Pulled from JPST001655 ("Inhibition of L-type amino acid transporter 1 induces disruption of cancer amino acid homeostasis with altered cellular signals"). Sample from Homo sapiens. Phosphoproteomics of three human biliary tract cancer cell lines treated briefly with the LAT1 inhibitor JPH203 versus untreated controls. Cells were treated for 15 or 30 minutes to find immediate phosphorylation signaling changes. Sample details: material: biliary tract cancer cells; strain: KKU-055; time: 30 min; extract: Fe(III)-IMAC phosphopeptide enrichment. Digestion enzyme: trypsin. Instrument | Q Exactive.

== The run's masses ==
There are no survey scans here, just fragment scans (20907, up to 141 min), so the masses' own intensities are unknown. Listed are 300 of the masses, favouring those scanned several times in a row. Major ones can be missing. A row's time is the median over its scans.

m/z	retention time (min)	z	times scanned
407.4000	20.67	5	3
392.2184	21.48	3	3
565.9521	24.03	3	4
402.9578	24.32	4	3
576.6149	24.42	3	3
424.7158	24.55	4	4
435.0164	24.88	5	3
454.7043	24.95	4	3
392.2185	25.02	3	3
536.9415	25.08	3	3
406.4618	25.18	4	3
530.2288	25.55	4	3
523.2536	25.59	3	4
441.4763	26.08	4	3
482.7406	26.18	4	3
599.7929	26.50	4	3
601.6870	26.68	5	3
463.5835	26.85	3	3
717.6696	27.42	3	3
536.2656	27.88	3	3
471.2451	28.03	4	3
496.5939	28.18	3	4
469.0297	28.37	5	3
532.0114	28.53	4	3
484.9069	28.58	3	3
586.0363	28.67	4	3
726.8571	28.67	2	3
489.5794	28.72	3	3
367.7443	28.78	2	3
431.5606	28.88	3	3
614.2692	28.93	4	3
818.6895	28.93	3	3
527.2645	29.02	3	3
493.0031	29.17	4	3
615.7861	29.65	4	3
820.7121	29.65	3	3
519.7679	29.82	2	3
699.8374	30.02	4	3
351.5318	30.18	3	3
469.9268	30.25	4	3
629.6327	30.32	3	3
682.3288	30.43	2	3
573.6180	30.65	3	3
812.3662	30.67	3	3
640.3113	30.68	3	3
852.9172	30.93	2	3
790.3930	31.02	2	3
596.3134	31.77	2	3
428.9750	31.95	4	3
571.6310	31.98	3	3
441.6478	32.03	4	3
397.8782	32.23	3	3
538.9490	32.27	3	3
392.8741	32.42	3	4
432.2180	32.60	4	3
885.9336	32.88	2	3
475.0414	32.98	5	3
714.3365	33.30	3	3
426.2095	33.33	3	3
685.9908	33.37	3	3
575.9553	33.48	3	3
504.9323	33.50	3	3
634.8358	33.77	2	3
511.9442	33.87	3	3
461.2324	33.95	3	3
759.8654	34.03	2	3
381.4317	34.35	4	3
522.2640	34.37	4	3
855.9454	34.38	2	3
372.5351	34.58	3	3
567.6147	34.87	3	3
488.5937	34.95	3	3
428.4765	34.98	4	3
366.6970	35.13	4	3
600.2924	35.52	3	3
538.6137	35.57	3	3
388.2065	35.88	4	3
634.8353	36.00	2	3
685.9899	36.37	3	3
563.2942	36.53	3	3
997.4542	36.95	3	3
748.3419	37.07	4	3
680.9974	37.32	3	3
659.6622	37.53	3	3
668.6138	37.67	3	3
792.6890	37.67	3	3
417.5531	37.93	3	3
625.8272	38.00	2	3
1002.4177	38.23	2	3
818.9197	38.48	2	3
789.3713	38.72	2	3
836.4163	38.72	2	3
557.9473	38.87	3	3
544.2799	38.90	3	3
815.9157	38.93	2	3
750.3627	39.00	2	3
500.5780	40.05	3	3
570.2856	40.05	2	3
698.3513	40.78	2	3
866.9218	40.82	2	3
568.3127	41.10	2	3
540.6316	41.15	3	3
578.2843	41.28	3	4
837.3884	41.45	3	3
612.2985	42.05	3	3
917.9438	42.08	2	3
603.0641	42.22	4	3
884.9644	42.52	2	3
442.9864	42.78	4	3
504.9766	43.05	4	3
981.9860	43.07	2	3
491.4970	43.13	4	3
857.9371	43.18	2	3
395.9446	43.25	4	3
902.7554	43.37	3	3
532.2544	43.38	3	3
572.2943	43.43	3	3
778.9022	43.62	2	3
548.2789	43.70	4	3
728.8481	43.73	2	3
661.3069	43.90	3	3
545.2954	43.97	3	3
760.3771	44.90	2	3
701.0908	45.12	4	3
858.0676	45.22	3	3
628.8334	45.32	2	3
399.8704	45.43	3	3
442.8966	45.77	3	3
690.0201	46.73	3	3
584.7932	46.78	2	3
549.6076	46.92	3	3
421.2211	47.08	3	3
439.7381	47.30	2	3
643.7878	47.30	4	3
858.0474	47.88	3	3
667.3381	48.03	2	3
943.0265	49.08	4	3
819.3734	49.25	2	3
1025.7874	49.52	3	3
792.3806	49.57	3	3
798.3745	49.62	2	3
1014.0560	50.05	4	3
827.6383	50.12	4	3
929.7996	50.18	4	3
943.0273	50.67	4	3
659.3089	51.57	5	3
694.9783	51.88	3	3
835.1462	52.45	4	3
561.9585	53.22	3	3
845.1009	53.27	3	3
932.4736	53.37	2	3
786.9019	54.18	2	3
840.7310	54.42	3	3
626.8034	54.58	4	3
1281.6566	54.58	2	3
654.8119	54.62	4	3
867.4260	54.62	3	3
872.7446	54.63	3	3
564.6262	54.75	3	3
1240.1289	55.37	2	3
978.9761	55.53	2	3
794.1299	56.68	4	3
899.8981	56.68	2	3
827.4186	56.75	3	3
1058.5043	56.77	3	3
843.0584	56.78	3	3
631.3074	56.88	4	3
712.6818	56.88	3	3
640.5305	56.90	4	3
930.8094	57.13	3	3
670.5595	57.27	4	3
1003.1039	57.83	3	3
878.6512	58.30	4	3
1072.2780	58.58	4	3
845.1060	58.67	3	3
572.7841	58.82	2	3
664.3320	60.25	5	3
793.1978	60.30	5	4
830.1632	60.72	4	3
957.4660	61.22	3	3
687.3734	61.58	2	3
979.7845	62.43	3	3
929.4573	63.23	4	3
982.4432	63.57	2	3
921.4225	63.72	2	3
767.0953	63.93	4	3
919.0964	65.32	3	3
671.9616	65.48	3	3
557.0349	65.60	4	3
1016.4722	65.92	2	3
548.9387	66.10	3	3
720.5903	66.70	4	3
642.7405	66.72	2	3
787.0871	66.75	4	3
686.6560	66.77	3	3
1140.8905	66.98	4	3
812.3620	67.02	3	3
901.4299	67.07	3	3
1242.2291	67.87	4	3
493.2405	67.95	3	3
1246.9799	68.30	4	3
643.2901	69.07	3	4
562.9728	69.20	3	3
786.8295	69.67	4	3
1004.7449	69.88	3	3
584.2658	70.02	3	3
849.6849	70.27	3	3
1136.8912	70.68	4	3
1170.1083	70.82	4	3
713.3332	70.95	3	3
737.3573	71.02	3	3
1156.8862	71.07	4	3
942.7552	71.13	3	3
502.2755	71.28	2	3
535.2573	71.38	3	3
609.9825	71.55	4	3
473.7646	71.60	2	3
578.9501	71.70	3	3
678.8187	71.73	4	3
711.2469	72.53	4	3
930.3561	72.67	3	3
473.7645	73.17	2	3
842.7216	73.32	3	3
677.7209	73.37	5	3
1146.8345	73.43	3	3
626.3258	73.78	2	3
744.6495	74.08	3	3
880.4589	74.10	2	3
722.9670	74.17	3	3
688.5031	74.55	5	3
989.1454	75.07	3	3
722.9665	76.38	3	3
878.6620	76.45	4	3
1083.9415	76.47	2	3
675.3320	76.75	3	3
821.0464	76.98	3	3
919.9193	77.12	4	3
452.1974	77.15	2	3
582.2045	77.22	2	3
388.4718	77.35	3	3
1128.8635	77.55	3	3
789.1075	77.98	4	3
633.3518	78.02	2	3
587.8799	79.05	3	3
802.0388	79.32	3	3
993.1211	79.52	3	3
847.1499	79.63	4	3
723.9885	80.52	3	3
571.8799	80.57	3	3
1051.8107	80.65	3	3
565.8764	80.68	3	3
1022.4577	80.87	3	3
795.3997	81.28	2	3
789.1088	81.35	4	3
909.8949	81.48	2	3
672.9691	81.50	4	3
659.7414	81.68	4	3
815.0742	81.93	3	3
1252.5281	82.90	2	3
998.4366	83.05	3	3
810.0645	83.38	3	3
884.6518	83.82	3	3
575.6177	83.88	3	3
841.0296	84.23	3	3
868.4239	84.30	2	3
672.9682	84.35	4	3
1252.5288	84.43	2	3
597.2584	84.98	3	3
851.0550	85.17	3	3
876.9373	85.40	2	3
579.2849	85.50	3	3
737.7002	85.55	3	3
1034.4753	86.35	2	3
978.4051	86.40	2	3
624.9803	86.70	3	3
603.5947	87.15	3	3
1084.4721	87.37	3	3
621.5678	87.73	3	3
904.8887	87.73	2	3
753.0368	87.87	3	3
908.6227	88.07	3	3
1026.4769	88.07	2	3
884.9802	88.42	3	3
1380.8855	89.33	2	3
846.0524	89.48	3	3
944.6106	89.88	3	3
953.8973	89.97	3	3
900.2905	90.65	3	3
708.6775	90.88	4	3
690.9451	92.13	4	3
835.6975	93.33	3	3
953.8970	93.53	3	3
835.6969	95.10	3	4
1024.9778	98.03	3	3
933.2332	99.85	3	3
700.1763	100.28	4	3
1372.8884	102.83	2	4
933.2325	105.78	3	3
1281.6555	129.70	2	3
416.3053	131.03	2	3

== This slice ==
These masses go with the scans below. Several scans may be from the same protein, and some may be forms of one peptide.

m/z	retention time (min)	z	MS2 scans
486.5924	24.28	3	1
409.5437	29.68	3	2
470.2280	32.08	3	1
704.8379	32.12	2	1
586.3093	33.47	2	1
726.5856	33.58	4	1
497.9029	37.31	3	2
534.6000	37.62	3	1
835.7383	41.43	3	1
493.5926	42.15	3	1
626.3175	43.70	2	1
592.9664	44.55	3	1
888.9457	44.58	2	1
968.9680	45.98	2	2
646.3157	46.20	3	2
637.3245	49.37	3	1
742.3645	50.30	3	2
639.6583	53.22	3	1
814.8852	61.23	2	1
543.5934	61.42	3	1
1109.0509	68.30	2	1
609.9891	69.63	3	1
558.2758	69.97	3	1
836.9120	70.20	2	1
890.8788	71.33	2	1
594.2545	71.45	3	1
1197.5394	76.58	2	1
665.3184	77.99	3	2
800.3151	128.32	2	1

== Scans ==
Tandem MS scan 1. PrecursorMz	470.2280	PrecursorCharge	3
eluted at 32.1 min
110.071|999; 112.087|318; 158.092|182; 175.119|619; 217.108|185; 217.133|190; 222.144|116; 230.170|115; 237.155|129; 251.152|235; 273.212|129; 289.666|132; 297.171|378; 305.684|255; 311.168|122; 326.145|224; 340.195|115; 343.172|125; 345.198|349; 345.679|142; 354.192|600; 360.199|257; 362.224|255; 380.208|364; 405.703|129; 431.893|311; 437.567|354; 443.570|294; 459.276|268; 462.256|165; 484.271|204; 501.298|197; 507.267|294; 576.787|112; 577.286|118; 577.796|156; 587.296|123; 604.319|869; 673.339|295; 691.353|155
Rank 1: (tmt)-DRHS(ph)PFGQR - 0.99
Fragment assignments: {"y1": 175.119, "y3": 360.199, "y4": 507.267, "y5": 604.319, "b1": 345.198, "b2": 501.298, "b2++": 251.152, "y1-NH3": 158.092, "y3-NH3": 343.172, "y5-NH3": 587.296, "y6-H3PO4": 673.339, "y7-H3PO4++": 405.703, "b2-NH3": 484.271, "b3-NH3++": 311.168, "b4-H3PO4++": 354.192, "precursor-H3PO4+++": 437.567, "immonium H": 110.071, "immonium R-NH3": 112.087, "tag ion": 230.170}

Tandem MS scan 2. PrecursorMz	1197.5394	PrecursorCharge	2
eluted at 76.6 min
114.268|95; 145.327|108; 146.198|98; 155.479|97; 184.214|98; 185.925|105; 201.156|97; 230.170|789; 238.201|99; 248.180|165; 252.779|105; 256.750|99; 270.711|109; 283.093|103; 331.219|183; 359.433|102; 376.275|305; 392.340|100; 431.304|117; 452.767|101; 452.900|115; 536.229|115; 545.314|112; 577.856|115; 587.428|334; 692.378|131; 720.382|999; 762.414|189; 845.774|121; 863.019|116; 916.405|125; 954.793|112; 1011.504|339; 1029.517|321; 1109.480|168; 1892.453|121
Rank 1: unknown

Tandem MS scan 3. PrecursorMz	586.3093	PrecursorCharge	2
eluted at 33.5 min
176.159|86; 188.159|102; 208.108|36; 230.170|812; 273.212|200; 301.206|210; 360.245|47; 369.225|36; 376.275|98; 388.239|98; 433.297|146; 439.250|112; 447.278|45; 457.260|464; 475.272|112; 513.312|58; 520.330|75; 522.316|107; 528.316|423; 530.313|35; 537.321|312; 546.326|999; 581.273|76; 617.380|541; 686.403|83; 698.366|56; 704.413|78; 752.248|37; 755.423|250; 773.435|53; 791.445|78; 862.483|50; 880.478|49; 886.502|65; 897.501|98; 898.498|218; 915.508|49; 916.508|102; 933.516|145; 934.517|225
Rank 1: (tmt)-ASS(ph)PSGK(tmt) - 0.95
Fragment assignments: {"y1": 376.275, "y2": 433.297, "y3": 520.330, "y4": 617.380, "b1": 301.206, "b2": 388.239, "y5-H3PO4": 686.403, "y6-H3PO4": 773.435, "b3-H3PO4": 457.260, "b6-H3PO4": 698.366, "a1": 273.212, "a2": 360.245, "precursor-H3PO4++": 537.321, "tag ion": 230.170}

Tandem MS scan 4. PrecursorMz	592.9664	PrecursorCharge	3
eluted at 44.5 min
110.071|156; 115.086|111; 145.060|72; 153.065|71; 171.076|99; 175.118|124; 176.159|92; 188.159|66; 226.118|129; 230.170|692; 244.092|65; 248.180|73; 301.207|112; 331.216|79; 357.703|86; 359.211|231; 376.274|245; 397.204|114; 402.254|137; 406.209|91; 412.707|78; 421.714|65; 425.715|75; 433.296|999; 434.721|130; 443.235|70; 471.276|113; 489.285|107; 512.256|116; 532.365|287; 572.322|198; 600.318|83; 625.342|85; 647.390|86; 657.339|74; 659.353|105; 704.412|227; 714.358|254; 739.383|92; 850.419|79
Rank 1: (tmt)-ATST(ph)STSGAGDVGK(tmt) - 0.30; alternatively (tmt)-ATSTS(ph)TSGAGDVGK(tmt) - 0.30; alternatively (tmt)-ATSTSTS(ph)GAGDVGK(tmt) - 0.20; alternatively (tmt)-ATSTST(ph)SGAGDVGK(tmt) - 0.15
The fragments leave the site open.
Fragment assignments (best match): {"y1": 376.274, "y2": 433.296, "y3": 532.365, "y4": 647.390, "y5": 704.412, "b1": 301.207, "b2": 402.254, "b3": 489.285, "b3-H2O": 471.276, "b4-H3PO4": 572.322, "b5-H3PO4": 659.353, "int. SG": 145.060, "int. AGD": 244.092, "tag ion": 230.170}

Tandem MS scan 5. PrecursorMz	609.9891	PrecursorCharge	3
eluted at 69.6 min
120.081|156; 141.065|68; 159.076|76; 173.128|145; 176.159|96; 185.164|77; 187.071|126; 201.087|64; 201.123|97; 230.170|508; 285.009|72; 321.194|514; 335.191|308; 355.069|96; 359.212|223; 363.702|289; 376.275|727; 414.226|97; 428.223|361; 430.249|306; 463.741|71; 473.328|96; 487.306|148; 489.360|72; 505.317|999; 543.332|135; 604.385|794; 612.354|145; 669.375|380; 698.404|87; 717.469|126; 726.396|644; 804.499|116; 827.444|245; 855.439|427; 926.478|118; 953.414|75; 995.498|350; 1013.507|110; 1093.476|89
Rank 1: (tmt)-EALS(ph)GGEASLVEK(tmt) - 0.99
Fragment assignments: {"y1": 376.275, "y2": 505.317, "y3": 604.385, "y4": 717.469, "y5": 804.499, "b1": 359.212, "b2": 430.249, "b3": 543.332, "b7": 953.414, "y2-H2O": 487.306, "b4-H3PO4": 612.354, "b5-H3PO4": 669.375, "b6-H3PO4": 726.396, "b7-H3PO4": 855.439, "b8-H3PO4": 926.478, "b9-H3PO4": 1013.507, "b9-H2O": 1093.476, "int. AS-H2O": 141.065, "int. AS": 159.076, "int. SL-CO": 173.128, "int. GE": 187.071, "int. EA": 201.087, "int. SL": 201.123, "tag ion": 230.170}

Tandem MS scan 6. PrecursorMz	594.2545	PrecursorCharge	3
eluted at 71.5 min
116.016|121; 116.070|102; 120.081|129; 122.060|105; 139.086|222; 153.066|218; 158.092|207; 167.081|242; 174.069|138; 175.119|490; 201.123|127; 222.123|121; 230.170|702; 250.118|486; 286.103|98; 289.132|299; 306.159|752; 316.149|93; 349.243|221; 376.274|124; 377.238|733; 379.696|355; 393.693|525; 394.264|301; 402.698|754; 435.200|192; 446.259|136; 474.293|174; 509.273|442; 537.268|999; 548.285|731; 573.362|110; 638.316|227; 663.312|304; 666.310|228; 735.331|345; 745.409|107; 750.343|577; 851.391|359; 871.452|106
Rank 1: (tmt)-FC(cam)ES(ph)PTSDLEMR - 0.99
Fragment assignments: {"y1": 175.119, "y2": 306.159, "y3": 435.200, "y4": 548.285, "y5": 663.312, "y6": 750.343, "y7": 851.391, "b1": 377.238, "b2": 537.268, "b3": 666.310, "y1-NH3": 158.092, "y2-NH3": 289.132, "b4-H3PO4": 735.331, "a1": 349.243, "a2": 509.273, "a3": 638.316, "int. SDL": 316.149, "immonium F": 120.081, "tag ion": 230.170}

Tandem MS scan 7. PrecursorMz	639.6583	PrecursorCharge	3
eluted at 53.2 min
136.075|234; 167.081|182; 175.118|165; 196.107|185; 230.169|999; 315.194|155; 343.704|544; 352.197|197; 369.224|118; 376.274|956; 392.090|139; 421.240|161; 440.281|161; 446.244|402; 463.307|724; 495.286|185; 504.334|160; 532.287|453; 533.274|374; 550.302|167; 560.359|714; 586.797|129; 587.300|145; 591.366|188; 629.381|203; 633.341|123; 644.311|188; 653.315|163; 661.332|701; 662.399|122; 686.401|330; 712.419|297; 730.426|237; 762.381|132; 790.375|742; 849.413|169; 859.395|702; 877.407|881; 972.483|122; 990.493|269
Rank 1: (tmt)-SESQESLVTS(ph)PSK(tmt) - 0.98
Fragment assignments: {"y1": 376.274, "y2": 463.307, "y3": 560.359, "b2": 446.244, "b3": 533.274, "b4": 661.332, "b5": 790.375, "b6": 877.407, "b7": 990.493, "y4-H3PO4": 629.381, "y4-H3PO4++": 315.194, "y5-H3PO4": 730.426, "b4-NH3": 644.311, "b6-H2O": 859.395, "b7-H2O": 972.483, "a4": 633.341, "a5": 762.381, "a6": 849.413, "tag ion": 230.169}

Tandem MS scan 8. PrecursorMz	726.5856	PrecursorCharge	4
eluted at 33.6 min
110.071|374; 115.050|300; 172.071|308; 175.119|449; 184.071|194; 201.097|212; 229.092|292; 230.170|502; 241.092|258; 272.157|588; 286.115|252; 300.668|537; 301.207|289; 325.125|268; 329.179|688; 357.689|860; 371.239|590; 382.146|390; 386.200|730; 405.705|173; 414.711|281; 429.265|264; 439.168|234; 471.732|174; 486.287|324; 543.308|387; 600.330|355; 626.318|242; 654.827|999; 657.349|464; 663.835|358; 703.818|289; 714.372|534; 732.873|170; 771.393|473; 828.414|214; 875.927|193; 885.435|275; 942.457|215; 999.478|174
Rank 1: (tmt)-AAGGGGGGGGGGGGGGGGGGVGGGGAGGGAGGGRS(ph)PVR - 0.90
Fragment assignments: {"y1": 175.119, "y3": 371.239, "y17++": 703.818, "b1": 301.207, "b3": 429.265, "b4": 486.287, "b5": 543.308, "b6": 600.330, "b7": 657.349, "b8": 714.372, "b9": 771.393, "b10": 828.414, "b11": 885.435, "b12": 942.457, "b13": 999.478, "y16-H3PO4++": 626.318, "y17-H3PO4++": 654.827, "y19-H3PO4++": 732.873, "int. GG": 115.050, "int. GGG": 172.071, "int. GGGG": 229.092, "tag ion": 230.170}

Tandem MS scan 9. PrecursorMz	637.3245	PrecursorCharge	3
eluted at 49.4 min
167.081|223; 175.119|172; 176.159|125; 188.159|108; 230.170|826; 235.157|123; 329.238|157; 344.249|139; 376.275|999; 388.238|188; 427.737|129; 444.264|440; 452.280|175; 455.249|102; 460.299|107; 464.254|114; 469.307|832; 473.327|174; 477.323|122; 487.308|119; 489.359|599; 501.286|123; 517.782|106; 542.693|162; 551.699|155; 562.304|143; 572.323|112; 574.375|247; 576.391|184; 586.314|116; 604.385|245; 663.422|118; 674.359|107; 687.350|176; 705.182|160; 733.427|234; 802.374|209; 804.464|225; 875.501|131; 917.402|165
Rank 1: (tmt)-RT(ph)PPNC(cam)AAEDIK(tmt) - 0.99
Fragment assignments: {"y1": 376.275, "y2": 489.359, "y3": 604.385, "y4": 733.427, "y5": 804.464, "y6": 875.501, "b2-H3PO4": 469.307, "b2-H3PO4++": 235.157, "tag ion": 230.170}

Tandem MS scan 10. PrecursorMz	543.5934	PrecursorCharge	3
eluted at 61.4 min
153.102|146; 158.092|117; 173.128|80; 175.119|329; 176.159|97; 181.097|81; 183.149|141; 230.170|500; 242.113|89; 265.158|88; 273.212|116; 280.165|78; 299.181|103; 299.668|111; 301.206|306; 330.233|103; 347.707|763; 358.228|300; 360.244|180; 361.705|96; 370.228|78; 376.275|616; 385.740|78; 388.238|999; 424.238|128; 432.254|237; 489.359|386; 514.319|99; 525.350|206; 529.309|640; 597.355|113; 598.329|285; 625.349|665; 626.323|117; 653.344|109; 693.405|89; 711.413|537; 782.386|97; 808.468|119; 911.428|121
Rank 1: (tmt)-ASPGT(ph)PLS(ph)PGSLR - 0.98
Fragment assignments: {"y1": 175.119, "y4": 432.254, "y5": 529.309, "y5++": 265.158, "b1": 301.206, "b2": 388.238, "y1-NH3": 158.092, "y6-H3PO4": 598.329, "y6-H3PO4++": 299.668, "y7-H3PO4": 711.413, "y8-H3PO4": 808.468, "b2-H2O": 370.228, "b5-H3PO4": 625.349, "a1": 273.212, "a2": 360.244, "int. SPG": 242.113, "tag ion": 230.170}

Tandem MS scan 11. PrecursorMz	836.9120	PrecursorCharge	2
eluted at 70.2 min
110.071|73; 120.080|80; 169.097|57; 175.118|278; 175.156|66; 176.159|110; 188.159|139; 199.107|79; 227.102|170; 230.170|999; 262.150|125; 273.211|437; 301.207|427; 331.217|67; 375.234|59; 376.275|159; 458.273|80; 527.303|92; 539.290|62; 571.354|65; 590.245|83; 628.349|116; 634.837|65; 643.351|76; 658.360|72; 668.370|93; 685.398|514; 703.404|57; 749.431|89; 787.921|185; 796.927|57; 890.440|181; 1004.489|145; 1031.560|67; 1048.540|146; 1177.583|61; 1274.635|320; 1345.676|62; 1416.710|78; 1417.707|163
Rank 1: (tmt)-APETFDNIT(ph)ISR - 0.99
Fragment assignments: {"y1": 175.118, "y2": 262.150, "y3": 375.234, "b1": 301.207, "b3": 527.303, "b4": 628.349, "b6": 890.440, "b7": 1004.489, "y4-H3PO4": 458.273, "y5-H3PO4": 571.354, "y6-H3PO4": 685.398, "y9-H3PO4": 1048.540, "y10-H3PO4": 1177.583, "y11-H3PO4": 1274.635, "a1": 273.211, "precursor-H3PO4++": 787.921, "int. PE-CO": 199.107, "int. PE": 227.102, "int. PETFD": 590.245, "immonium F": 120.080, "tag ion": 230.170}

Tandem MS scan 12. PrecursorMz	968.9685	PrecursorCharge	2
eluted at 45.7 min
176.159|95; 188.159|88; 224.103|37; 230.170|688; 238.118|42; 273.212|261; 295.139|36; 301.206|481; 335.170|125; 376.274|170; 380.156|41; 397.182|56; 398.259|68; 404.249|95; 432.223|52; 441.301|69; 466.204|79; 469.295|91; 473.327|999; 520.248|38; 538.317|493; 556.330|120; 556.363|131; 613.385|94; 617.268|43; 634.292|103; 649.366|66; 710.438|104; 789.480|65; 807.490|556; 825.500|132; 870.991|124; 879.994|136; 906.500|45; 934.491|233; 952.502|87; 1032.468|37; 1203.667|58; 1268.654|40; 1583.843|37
Rank 1: (tmt)-APAS(ph)PGAGNPPGT(ph)PK(tmt) - 0.99
Fragment assignments: {"y1": 376.274, "y2": 473.327, "b1": 301.206, "b2": 398.259, "b3": 469.295, "b9": 1032.468, "y3-H3PO4": 556.363, "y4-H3PO4": 613.385, "y5-H3PO4": 710.438, "y6-H3PO4": 807.490, "y11-H3PO4": 1203.667, "b4-H3PO4": 538.317, "b9-H3PO4": 934.491, "a1": 273.212, "a3": 441.301, "int. PGAGN": 397.182, "tag ion": 230.170}

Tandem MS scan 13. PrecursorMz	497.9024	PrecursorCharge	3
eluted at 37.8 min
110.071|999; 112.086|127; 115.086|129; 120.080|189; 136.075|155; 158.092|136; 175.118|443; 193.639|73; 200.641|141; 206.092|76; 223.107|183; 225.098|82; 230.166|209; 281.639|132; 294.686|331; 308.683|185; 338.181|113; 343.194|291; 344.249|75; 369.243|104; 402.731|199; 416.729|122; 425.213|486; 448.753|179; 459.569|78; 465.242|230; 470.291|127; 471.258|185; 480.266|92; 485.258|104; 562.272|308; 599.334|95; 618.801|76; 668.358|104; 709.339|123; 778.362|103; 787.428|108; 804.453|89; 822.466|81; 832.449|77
Rank 1: (tmt)-RTES(ph)FHSYR - 0.99
Fragment assignments: {"y1": 175.118, "y2": 338.181, "y3": 425.213, "y4": 562.272, "y4++": 281.639, "y5": 709.339, "b1++": 193.639, "b3++": 308.683, "y1-NH3": 158.092, "y6-H3PO4": 778.362, "b2-NH3": 470.291, "b3-NH3": 599.334, "b4-H3PO4++": 343.194, "b5-H3PO4": 832.449, "b5-H3PO4++": 416.729, "b6-H3PO4++": 485.258, "precursor-H3PO4+++": 465.242, "int. HS": 225.098, "immonium H": 110.071, "immonium R-NH3": 112.086, "immonium F": 120.080, "immonium Y": 136.075}

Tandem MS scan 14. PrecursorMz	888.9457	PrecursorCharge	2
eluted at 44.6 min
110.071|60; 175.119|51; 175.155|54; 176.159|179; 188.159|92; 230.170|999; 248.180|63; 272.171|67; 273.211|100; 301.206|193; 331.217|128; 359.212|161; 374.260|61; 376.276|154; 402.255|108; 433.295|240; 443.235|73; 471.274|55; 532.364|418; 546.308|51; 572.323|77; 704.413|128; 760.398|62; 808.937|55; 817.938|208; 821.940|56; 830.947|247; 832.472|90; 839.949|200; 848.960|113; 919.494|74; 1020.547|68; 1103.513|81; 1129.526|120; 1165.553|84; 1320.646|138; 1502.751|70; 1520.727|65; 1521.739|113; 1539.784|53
Rank 1: (tmt)-ATS(ph)TSTSGAGDVGK(tmt) - 0.60; alternatively (tmt)-ATST(ph)STSGAGDVGK(tmt) - 0.20; alternatively (tmt)-ATSTS(ph)TSGAGDVGK(tmt) - 0.15
The fragments leave the site open.
Fragment assignments (best match): {"y1": 376.276, "y2": 433.295, "y3": 532.364, "y5": 704.413, "y7": 832.472, "y8": 919.494, "y9": 1020.547, "b1": 301.206, "b2": 402.255, "b3-H3PO4": 471.274, "b4-H3PO4": 572.323, "b6-H3PO4": 760.398, "a1": 273.211, "a2": 374.260, "precursor-H3PO4++": 839.949, "tag ion": 230.170}

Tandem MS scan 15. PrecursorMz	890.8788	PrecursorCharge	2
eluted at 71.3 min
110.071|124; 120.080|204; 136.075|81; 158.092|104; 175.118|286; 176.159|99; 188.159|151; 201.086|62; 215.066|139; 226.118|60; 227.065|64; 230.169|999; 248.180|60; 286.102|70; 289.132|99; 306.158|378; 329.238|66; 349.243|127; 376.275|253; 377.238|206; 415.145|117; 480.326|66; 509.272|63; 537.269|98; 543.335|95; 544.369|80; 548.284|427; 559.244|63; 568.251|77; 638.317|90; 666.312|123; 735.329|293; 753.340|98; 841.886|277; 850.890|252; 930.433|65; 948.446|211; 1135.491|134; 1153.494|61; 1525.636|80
Same neutral mass as scan 6, at another charge and at about the same time. The peaks in common include that scan's b1, b2, b3, y1, y2 and y4.
Rank 1: (tmt)-FC(cam)ES(ph)PTSDLEMR - 0.90; alternatively (tmt)-FC(cam)ESPTS(ph)DLEMR - 0.05
The fragments leave the site open.
Fragment assignments (best match): {"y1": 175.118, "y2": 306.158, "y4": 548.284, "y8": 948.446, "b1": 377.238, "b2": 537.269, "b3": 666.312, "y1-NH3": 158.092, "y2-NH3": 289.132, "y8-H2O": 930.433, "b4-H3PO4": 735.329, "b8-H3PO4": 1135.491, "a1": 349.243, "a2": 509.272, "a3": 638.317, "precursor-H3PO4++": 841.886, "immonium F": 120.080, "tag ion": 230.169}

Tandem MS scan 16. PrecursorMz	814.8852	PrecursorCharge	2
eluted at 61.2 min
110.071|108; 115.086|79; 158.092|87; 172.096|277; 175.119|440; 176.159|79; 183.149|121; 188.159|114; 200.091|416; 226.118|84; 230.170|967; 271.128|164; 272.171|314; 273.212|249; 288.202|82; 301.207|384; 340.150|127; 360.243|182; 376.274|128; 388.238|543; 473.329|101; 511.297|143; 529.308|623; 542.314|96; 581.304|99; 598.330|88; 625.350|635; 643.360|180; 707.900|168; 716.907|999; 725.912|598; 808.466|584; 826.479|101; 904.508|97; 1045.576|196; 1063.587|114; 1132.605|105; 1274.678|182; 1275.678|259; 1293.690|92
Same neutral mass as scan 10, at another charge and at about the same time. The peaks in common include scan 10's b1, b2, y1 and y5.
Rank 1: (tmt)-ASPGT(ph)PLS(ph)PGSLR - 0.98
Fragment assignments: {"y1": 175.119, "y2": 288.202, "y5": 529.308, "b1": 301.207, "b2": 388.238, "b4": 542.314, "y1-NH3": 158.092, "y5-H2O": 511.297, "y6-H3PO4": 598.330, "y8-H3PO4": 808.466, "b5-H3PO4": 625.350, "a1": 273.212, "a2": 360.243, "tag ion": 230.170}

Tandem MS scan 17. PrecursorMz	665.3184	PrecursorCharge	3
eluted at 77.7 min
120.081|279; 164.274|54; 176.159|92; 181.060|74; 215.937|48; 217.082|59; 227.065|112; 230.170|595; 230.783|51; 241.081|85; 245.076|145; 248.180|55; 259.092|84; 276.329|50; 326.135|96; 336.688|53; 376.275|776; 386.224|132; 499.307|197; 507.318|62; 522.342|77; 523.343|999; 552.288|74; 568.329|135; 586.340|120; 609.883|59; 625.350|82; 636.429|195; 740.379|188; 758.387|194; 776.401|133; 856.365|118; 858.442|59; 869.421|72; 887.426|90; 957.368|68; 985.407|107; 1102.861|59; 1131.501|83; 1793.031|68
Rank 1: (tmt)-SS(ph)LSGDEEDELFK(tmt) - 0.55; alternatively (tmt)-S(ph)SLSGDEEDELFK(tmt) - 0.35; alternatively (tmt)-SSLS(ph)GDEEDELFK(tmt) - 0.05
The fragments leave the site open.
Fragment assignments (best match): {"y1": 376.275, "y2": 523.343, "y3": 636.429, "b6": 856.365, "b7": 985.407, "b2-H3PO4": 386.224, "b3-H3PO4": 499.307, "b4-H3PO4": 586.340, "b6-H3PO4": 758.387, "b7-H3PO4": 887.426, "b9-H3PO4": 1131.501, "int. DE-CO": 217.082, "int. DE-H2O": 227.065, "int. EE-H2O": 241.081, "int. DE": 245.076, "int. EE": 259.092, "immonium F": 120.081, "tag ion": 230.170}

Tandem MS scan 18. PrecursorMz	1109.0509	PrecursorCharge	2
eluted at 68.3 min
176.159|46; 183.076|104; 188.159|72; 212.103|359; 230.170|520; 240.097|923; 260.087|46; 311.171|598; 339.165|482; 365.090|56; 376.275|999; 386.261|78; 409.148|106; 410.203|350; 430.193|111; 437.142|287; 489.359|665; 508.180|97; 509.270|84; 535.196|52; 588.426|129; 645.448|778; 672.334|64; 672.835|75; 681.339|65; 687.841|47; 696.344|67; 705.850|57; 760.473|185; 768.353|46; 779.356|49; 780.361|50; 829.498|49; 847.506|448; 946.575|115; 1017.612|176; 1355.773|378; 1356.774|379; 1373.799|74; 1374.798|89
Rank 1: (ac)-M(ox)YEALPGPAPENEDGLVK(tmt) - 0.55
Fragment assignments: {"y1": 376.275, "y3": 588.426, "y4": 645.448, "y5": 760.473, "b4-H2O": 535.196, "tag ion": 230.170}

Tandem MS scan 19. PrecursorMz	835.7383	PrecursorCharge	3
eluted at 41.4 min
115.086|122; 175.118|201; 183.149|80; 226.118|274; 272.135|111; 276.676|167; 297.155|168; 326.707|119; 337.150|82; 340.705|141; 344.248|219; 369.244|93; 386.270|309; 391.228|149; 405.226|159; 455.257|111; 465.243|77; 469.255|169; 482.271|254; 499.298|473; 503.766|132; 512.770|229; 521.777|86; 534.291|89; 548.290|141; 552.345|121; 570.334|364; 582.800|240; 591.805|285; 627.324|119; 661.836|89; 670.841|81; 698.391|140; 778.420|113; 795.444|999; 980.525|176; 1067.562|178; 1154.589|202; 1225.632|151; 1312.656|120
Rank 1: (tmt)-RPS(ph)QEQSASASSGQPQAPLNR - 0.99
Fragment assignments: {"y1": 175.118, "y4": 499.298, "y5": 570.334, "y6": 698.391, "y7": 795.444, "y9": 980.525, "y10": 1067.562, "y11": 1154.589, "y12": 1225.632, "y13": 1312.656, "b1": 386.270, "y2-NH3": 272.135, "y4-NH3": 482.271, "y7-NH3": 778.420, "b3-H3PO4": 552.345, "b3-H3PO4++": 276.676, "b4-H3PO4++": 340.705, "b5-H3PO4++": 405.226, "b6-H3PO4++": 469.255, "b7-H3PO4++": 512.770, "b8-H3PO4++": 548.290, "b9-H3PO4++": 591.805, "b10-H3PO4++": 627.324, "b11-H3PO4++": 670.841, "int. QP": 226.118, "int. PQA": 297.155}

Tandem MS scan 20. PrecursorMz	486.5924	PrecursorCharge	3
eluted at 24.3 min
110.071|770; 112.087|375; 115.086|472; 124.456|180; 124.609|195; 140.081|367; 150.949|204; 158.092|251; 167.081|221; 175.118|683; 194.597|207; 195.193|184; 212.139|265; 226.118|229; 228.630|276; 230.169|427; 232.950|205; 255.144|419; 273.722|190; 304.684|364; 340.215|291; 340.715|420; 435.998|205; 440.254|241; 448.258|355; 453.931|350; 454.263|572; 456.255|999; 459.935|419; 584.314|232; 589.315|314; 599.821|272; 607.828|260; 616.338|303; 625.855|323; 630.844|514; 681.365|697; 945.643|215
Rank 1: unidentified

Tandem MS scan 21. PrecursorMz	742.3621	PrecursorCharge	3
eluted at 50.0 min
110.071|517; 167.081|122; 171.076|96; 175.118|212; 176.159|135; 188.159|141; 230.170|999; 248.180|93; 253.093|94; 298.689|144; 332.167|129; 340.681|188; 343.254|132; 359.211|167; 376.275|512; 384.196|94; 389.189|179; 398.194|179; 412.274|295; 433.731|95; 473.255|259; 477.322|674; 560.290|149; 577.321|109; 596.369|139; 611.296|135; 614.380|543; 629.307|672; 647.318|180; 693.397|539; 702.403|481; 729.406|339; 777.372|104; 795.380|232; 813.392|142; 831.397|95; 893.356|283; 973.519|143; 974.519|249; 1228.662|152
Rank 1: (tmt)-ENSSPSVT(ph)SANLDHTK(tmt) - 0.45; alternatively (tmt)-ENSSPSVTS(ph)ANLDHTK(tmt) - 0.40; alternatively (tmt)-ENSSPS(ph)VTSANLDHTK(tmt) - 0.10; alternatively (tmt)-ENSS(ph)PSVTSANLDHTK(tmt) - 0.05
The fragments leave the site open.
Fragment assignments (best match): {"y1": 376.275, "y2": 477.322, "y3": 614.380, "y4": 729.406, "b1": 359.211, "b2": 473.255, "b3": 560.290, "b4": 647.318, "b6": 831.397, "y3-H2O": 596.369, "y3-H2O++": 298.689, "b4-H2O": 629.307, "b6-H2O": 813.392, "int. DH": 253.093, "immonium H": 110.071, "tag ion": 230.170}

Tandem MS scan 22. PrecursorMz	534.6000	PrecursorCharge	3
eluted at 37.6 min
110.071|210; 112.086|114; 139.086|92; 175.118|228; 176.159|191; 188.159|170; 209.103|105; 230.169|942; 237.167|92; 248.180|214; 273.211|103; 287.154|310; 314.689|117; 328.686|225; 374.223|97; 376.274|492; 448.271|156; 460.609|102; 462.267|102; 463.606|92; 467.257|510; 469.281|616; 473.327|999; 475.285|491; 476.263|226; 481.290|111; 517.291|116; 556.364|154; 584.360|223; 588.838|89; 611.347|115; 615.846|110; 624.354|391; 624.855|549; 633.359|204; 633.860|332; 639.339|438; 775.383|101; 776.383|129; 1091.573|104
Rank 1: (tmt)-GSGS(ph)RPPT(ph)PK(tmt) - 0.90
Fragment assignments: {"y1": 376.274, "y2": 473.327, "y2++": 237.167, "b2": 374.223, "y3-H3PO4": 556.364, "b5-H3PO4++": 328.686, "immonium R-NH3": 112.086, "tag ion": 230.169}

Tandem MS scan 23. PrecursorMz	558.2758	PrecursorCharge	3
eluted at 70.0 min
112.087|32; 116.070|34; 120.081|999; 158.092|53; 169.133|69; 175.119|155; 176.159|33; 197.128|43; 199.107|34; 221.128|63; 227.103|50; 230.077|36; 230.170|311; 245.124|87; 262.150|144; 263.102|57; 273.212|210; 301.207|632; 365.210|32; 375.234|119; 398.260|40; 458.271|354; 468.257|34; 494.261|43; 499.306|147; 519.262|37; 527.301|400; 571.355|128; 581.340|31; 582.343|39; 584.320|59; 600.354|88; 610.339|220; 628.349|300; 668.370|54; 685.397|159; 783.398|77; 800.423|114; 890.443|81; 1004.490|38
The same neutral mass as scan 11, in a different charge state and at about the same time. Recurring here: that scan's b1, b3, b4, b6, b7, y1, y2 and y3.
Rank 1: (tmt)-APETFDNIT(ph)ISR - 0.99
Fragment assignments: {"y1": 175.119, "y2": 262.150, "y3": 375.234, "b1": 301.207, "b2": 398.260, "b3": 527.301, "b4": 628.349, "b6": 890.443, "b7": 1004.490, "y1-NH3": 158.092, "y2-NH3": 245.124, "y4-H3PO4": 458.271, "y5-H3PO4": 571.355, "y6-H3PO4": 685.397, "y7-H3PO4": 800.423, "b4-H2O": 610.339, "a1": 273.212, "a3": 499.306, "a4": 600.354, "int. PE-CO": 199.107, "int. PE": 227.103, "int. DN": 230.077, "int. FD": 263.102, "immonium R-NH3": 112.087, "immonium F": 120.081, "tag ion": 230.170}

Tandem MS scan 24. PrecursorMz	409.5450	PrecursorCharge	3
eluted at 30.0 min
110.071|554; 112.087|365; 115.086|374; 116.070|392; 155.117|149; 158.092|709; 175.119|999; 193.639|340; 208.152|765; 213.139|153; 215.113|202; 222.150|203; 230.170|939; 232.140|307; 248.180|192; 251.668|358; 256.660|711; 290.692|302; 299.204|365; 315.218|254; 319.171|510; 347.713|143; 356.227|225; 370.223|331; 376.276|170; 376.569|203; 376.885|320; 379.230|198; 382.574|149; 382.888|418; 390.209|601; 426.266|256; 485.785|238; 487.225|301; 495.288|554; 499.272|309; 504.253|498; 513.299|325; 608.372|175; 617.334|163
Rank 1: (tmt)-RGS(ph)LNASGR - 0.99
Fragment assignments: {"y1": 175.119, "y2": 232.140, "y3": 319.171, "y4": 390.209, "y5": 504.253, "y6": 617.334, "b1++": 193.639, "b2++": 222.150, "y1-NH3": 158.092, "y2-NH3": 215.113, "y5-NH3": 487.225, "b2-NH3": 426.266, "b3-H3PO4++": 256.660, "b5-H3PO4++": 370.223, "precursor-H3PO4+++": 376.885, "immonium R-NH3": 112.087, "tag ion": 230.170}

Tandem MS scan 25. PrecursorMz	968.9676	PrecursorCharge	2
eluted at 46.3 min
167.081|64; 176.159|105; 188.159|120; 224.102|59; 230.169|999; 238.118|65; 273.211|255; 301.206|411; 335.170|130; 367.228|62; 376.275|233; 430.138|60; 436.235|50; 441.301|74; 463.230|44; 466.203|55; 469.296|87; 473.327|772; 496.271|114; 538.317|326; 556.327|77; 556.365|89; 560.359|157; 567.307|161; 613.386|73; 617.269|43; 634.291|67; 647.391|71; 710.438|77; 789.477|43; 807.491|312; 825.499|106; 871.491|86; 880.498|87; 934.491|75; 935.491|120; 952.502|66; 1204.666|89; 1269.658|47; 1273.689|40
The same precursor as scan 12. Recurring here: that scan's b1, b3, y1 and y2.
Rank 1: (tmt)-APAS(ph)PGAGNPPGT(ph)PK(tmt) - 0.99
Fragment assignments: {"y1": 376.275, "y2": 473.327, "b1": 301.206, "b3": 469.296, "y3-H3PO4": 556.365, "y4-H3PO4": 613.386, "y5-H3PO4": 710.438, "y6-H3PO4": 807.491, "b4-H3PO4": 538.317, "b9-H3PO4": 934.491, "a1": 273.211, "a3": 441.301, "tag ion": 230.169}

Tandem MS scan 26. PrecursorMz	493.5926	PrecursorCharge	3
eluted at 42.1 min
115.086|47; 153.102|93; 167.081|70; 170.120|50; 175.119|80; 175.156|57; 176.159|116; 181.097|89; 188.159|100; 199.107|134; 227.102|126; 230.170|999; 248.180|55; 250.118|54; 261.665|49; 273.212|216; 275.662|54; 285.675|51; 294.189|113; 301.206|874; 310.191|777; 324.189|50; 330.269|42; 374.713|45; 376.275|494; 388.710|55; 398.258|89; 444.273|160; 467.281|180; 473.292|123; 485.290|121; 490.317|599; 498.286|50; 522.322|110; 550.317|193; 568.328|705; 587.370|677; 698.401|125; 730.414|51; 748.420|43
Rank 1: (tmt)-APST(ph)PEPNK(tmt) - 0.95
Fragment assignments: {"y1": 376.275, "y2": 490.317, "y3": 587.370, "y3++": 294.189, "b1": 301.206, "b2": 398.258, "b3": 485.290, "y2-NH3": 473.292, "y3-NH3++": 285.675, "y4-H2O": 698.401, "b3-H2O": 467.281, "b4-H3PO4": 568.328, "a1": 273.212, "int. PE-CO": 199.107, "int. PE": 227.102, "tag ion": 230.170}

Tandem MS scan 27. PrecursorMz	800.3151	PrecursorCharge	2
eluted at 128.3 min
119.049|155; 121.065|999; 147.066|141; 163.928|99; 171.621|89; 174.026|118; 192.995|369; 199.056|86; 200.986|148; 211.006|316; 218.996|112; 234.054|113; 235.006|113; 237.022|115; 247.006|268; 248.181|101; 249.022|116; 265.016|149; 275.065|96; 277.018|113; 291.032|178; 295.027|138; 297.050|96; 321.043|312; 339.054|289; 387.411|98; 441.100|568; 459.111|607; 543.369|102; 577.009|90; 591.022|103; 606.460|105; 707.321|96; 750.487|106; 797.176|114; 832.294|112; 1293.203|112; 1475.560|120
Rank 1: no reliable match

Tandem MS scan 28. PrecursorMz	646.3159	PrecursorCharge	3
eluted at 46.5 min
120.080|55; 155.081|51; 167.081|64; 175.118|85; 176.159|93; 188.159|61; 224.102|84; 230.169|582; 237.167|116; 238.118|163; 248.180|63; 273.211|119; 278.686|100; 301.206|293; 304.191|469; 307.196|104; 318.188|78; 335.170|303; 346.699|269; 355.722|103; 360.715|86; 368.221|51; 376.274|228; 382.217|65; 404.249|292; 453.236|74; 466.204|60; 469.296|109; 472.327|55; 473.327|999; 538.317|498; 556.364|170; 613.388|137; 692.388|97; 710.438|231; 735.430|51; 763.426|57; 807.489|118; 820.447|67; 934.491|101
The same neutral mass as scan 12, at another charge. Shared peaks include that scan's b1, b3, y1 and y2.
Rank 1: (tmt)-APAS(ph)PGAGNPPGT(ph)PK(tmt) - 0.99
Fragment assignments: {"y1": 376.274, "y2": 473.327, "y2++": 237.167, "y6++": 453.236, "b1": 301.206, "b3": 469.296, "y3-H3PO4": 556.364, "y3-H3PO4++": 278.686, "y4-H3PO4": 613.388, "y4-H3PO4++": 307.196, "y5-H3PO4": 710.438, "y5-H3PO4++": 355.722, "y6-H3PO4": 807.489, "y6-H3PO4++": 404.249, "b4-H3PO4": 538.317, "b6-H3PO4": 692.388, "b7-H3PO4": 763.426, "b8-H3PO4": 820.447, "b9-H3PO4": 934.491, "a1": 273.211, "int. PG": 155.081, "tag ion": 230.169}

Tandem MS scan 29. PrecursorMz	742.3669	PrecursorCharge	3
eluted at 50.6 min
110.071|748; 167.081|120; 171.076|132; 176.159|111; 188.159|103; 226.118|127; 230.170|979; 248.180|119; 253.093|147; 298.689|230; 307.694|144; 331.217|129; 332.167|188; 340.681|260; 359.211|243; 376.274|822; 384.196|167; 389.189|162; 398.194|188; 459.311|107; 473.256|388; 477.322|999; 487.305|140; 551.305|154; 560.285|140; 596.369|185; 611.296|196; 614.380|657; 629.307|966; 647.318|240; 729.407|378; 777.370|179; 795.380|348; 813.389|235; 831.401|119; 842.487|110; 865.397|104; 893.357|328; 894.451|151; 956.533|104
Rank 1: (tmt)-ENSSPSVT(ph)SANLDHTK(tmt) - 0.50; alternatively (tmt)-ENSSPSVTS(ph)ANLDHTK(tmt) - 0.35; alternatively (tmt)-ENSSPS(ph)VTSANLDHTK(tmt) - 0.05
The fragments leave the site open.
Fragment assignments (best match): {"y1": 376.274, "y2": 477.322, "y3": 614.380, "y3++": 307.694, "y4": 729.407, "y5": 842.487, "y6": 956.533, "b1": 359.211, "b2": 473.256, "b3": 560.285, "b4": 647.318, "b6": 831.401, "y2-H2O": 459.311, "y3-H2O": 596.369, "y3-H2O++": 298.689, "b4-H2O": 629.307, "b6-H2O": 813.389, "a1": 331.217, "int. DH": 253.093, "immonium H": 110.071, "tag ion": 230.170}

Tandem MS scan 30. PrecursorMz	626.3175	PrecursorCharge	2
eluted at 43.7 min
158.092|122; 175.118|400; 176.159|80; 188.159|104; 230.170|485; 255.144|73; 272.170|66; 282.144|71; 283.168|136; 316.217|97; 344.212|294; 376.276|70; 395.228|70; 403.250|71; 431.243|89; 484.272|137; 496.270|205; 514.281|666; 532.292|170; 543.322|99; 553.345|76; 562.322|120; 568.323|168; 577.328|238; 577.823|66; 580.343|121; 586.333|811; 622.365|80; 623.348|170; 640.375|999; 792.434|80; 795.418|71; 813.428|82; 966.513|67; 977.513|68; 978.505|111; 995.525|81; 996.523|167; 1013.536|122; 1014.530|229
Rank 1: (tmt)-NST(ph)PPSLAR - 0.98
Fragment assignments: {"y1": 175.118, "y5": 543.322, "y6": 640.375, "b1": 344.212, "b2": 431.243, "y1-NH3": 158.092, "y6-H2O": 622.365, "y6-NH3": 623.348, "b3-H3PO4": 514.281, "b6-H3PO4": 795.418, "a1": 316.217, "a2": 403.250, "precursor-H3PO4++": 577.328, "int. PPS": 282.144, "int. PPSL": 395.228, "tag ion": 230.170}

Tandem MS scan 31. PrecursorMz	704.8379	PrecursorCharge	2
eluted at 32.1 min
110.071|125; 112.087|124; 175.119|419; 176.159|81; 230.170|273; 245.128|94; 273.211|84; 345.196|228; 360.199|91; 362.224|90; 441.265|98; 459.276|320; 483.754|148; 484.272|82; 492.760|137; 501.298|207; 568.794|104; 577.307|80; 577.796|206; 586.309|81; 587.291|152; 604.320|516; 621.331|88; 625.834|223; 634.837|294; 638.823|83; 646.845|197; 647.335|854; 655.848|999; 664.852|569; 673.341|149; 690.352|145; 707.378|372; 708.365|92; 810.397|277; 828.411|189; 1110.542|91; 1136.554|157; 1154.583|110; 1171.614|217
Same neutral mass as scan 1, at another charge and at about the same time. Recurring here: that scan's b1, b2, y1, y3 and y5.
Rank 1: (tmt)-DRHS(ph)PFGQR - 0.99
Fragment assignments: {"y1": 175.119, "y3": 360.199, "y5": 604.320, "b1": 345.196, "b2": 501.298, "y5-NH3": 587.291, "y6-H3PO4": 673.341, "y7-H3PO4": 810.397, "y8-H3PO4++": 483.754, "b2-NH3": 484.272, "b3-NH3": 621.331, "b4-H3PO4": 707.378, "b8-H3PO4++": 568.794, "precursor-H3PO4++": 655.848, "int. PF": 245.128, "immonium H": 110.071, "immonium R-NH3": 112.087, "tag ion": 230.170}

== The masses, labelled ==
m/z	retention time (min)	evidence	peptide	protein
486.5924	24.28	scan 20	not assigned	-
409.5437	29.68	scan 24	(tmt)-RGS(ph)LNASGR	ZNF608
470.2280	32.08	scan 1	(tmt)-DRHS(ph)PFGQR	ZNF608
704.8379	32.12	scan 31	(tmt)-DRHS(ph)PFGQR	ZNF608
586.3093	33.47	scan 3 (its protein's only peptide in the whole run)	(tmt)-ASS(ph)PSGK(tmt)	TARS1 (rests on one peptide)
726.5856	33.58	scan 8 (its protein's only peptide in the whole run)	(tmt)-AAGGGGGGGGGGGGGGGGGGVGGGGAGGGAGGGRS(ph)PVR	SHOX2 (rests on one peptide)
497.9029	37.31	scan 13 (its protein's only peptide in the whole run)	(tmt)-RTES(ph)FHSYR	KCTD3 (rests on one peptide)
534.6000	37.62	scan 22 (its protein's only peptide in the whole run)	(tmt)-GSGS(ph)RPPT(ph)PK(tmt)	VRK3 (rests on one peptide)
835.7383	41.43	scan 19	(tmt)-RPS(ph)QEQSASASSGQPQAPLNR	FKBP15
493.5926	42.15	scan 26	(tmt)-APST(ph)PEPNK(tmt)	ZNF608
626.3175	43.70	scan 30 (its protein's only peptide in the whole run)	(tmt)-NST(ph)PPSLAR	ZC2HC1A (rests on one peptide)
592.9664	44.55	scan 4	(tmt)-ATST(ph)STSGAGDVGK(tmt) (site uncertain)	MAP7D2
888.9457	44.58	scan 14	(tmt)-ATS(ph)TSTSGAGDVGK(tmt) (site uncertain)	MAP7D2
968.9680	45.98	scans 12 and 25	(tmt)-APAS(ph)PGAGNPPGT(ph)PK(tmt)	ZNF608
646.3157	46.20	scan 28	(tmt)-APAS(ph)PGAGNPPGT(ph)PK(tmt)	ZNF608
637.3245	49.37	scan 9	(tmt)-RT(ph)PPNC(cam)AAEDIK(tmt)	ZNF608
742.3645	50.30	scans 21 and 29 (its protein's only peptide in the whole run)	(tmt)-ENSSPSVT(ph)SANLDHTK(tmt) (site uncertain)	CCNK (rests on one peptide)
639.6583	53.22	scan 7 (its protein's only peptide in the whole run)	(tmt)-SESQESLVTS(ph)PSK(tmt)	ASXL2 (rests on one peptide)
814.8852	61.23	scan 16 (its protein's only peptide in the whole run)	(tmt)-ASPGT(ph)PLS(ph)PGSLR	SLCO4A1 (rests on one peptide)
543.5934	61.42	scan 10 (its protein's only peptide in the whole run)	(tmt)-ASPGT(ph)PLS(ph)PGSLR	SLCO4A1 (rests on one peptide)
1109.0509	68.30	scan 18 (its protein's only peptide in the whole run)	(ac)-M(ox)YEALPGPAPENEDGLVK(tmt) (uncertain)	PGBD1, if the peptide is right (rests on one peptide)
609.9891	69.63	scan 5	(tmt)-EALS(ph)GGEASLVEK(tmt)	MAP7D2
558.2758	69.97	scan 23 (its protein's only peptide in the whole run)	(tmt)-APETFDNIT(ph)ISR	SLC34A2 (rests on one peptide)
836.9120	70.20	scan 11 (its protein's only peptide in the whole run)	(tmt)-APETFDNIT(ph)ISR	SLC34A2 (rests on one peptide)
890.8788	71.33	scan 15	(tmt)-FC(cam)ES(ph)PTSDLEMR (site uncertain)	ZNF608
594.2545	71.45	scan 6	(tmt)-FC(cam)ES(ph)PTSDLEMR	ZNF608
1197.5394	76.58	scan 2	not assigned	-
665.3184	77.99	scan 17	(tmt)-SS(ph)LSGDEEDELFK(tmt) (site uncertain)	FKBP15
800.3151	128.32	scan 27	not assigned	-

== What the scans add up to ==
- Scans 1, 6, 9, 12, 15, 24, 25, 26, 28 and 31: 6 peptides of Zinc finger protein 608 (ZNF608, Q9ULD9). These scans cover residues 418-429, 471-491, 624-638, 1156-1164 and 1450-1458 of its 1512 residues.
- Scans 4, 5 and 14: 2 peptides of MAP7 domain-containing protein 2 (MAP7D2, Q96T17). These scans cover residues 229-255 of its 732 residues.
- Scans 17 and 19: 2 peptides of FK506-binding protein 15 (FKBP15, Q5T1M5). These scans cover residues 954-974 and 1161-1173 of its 1219 residues.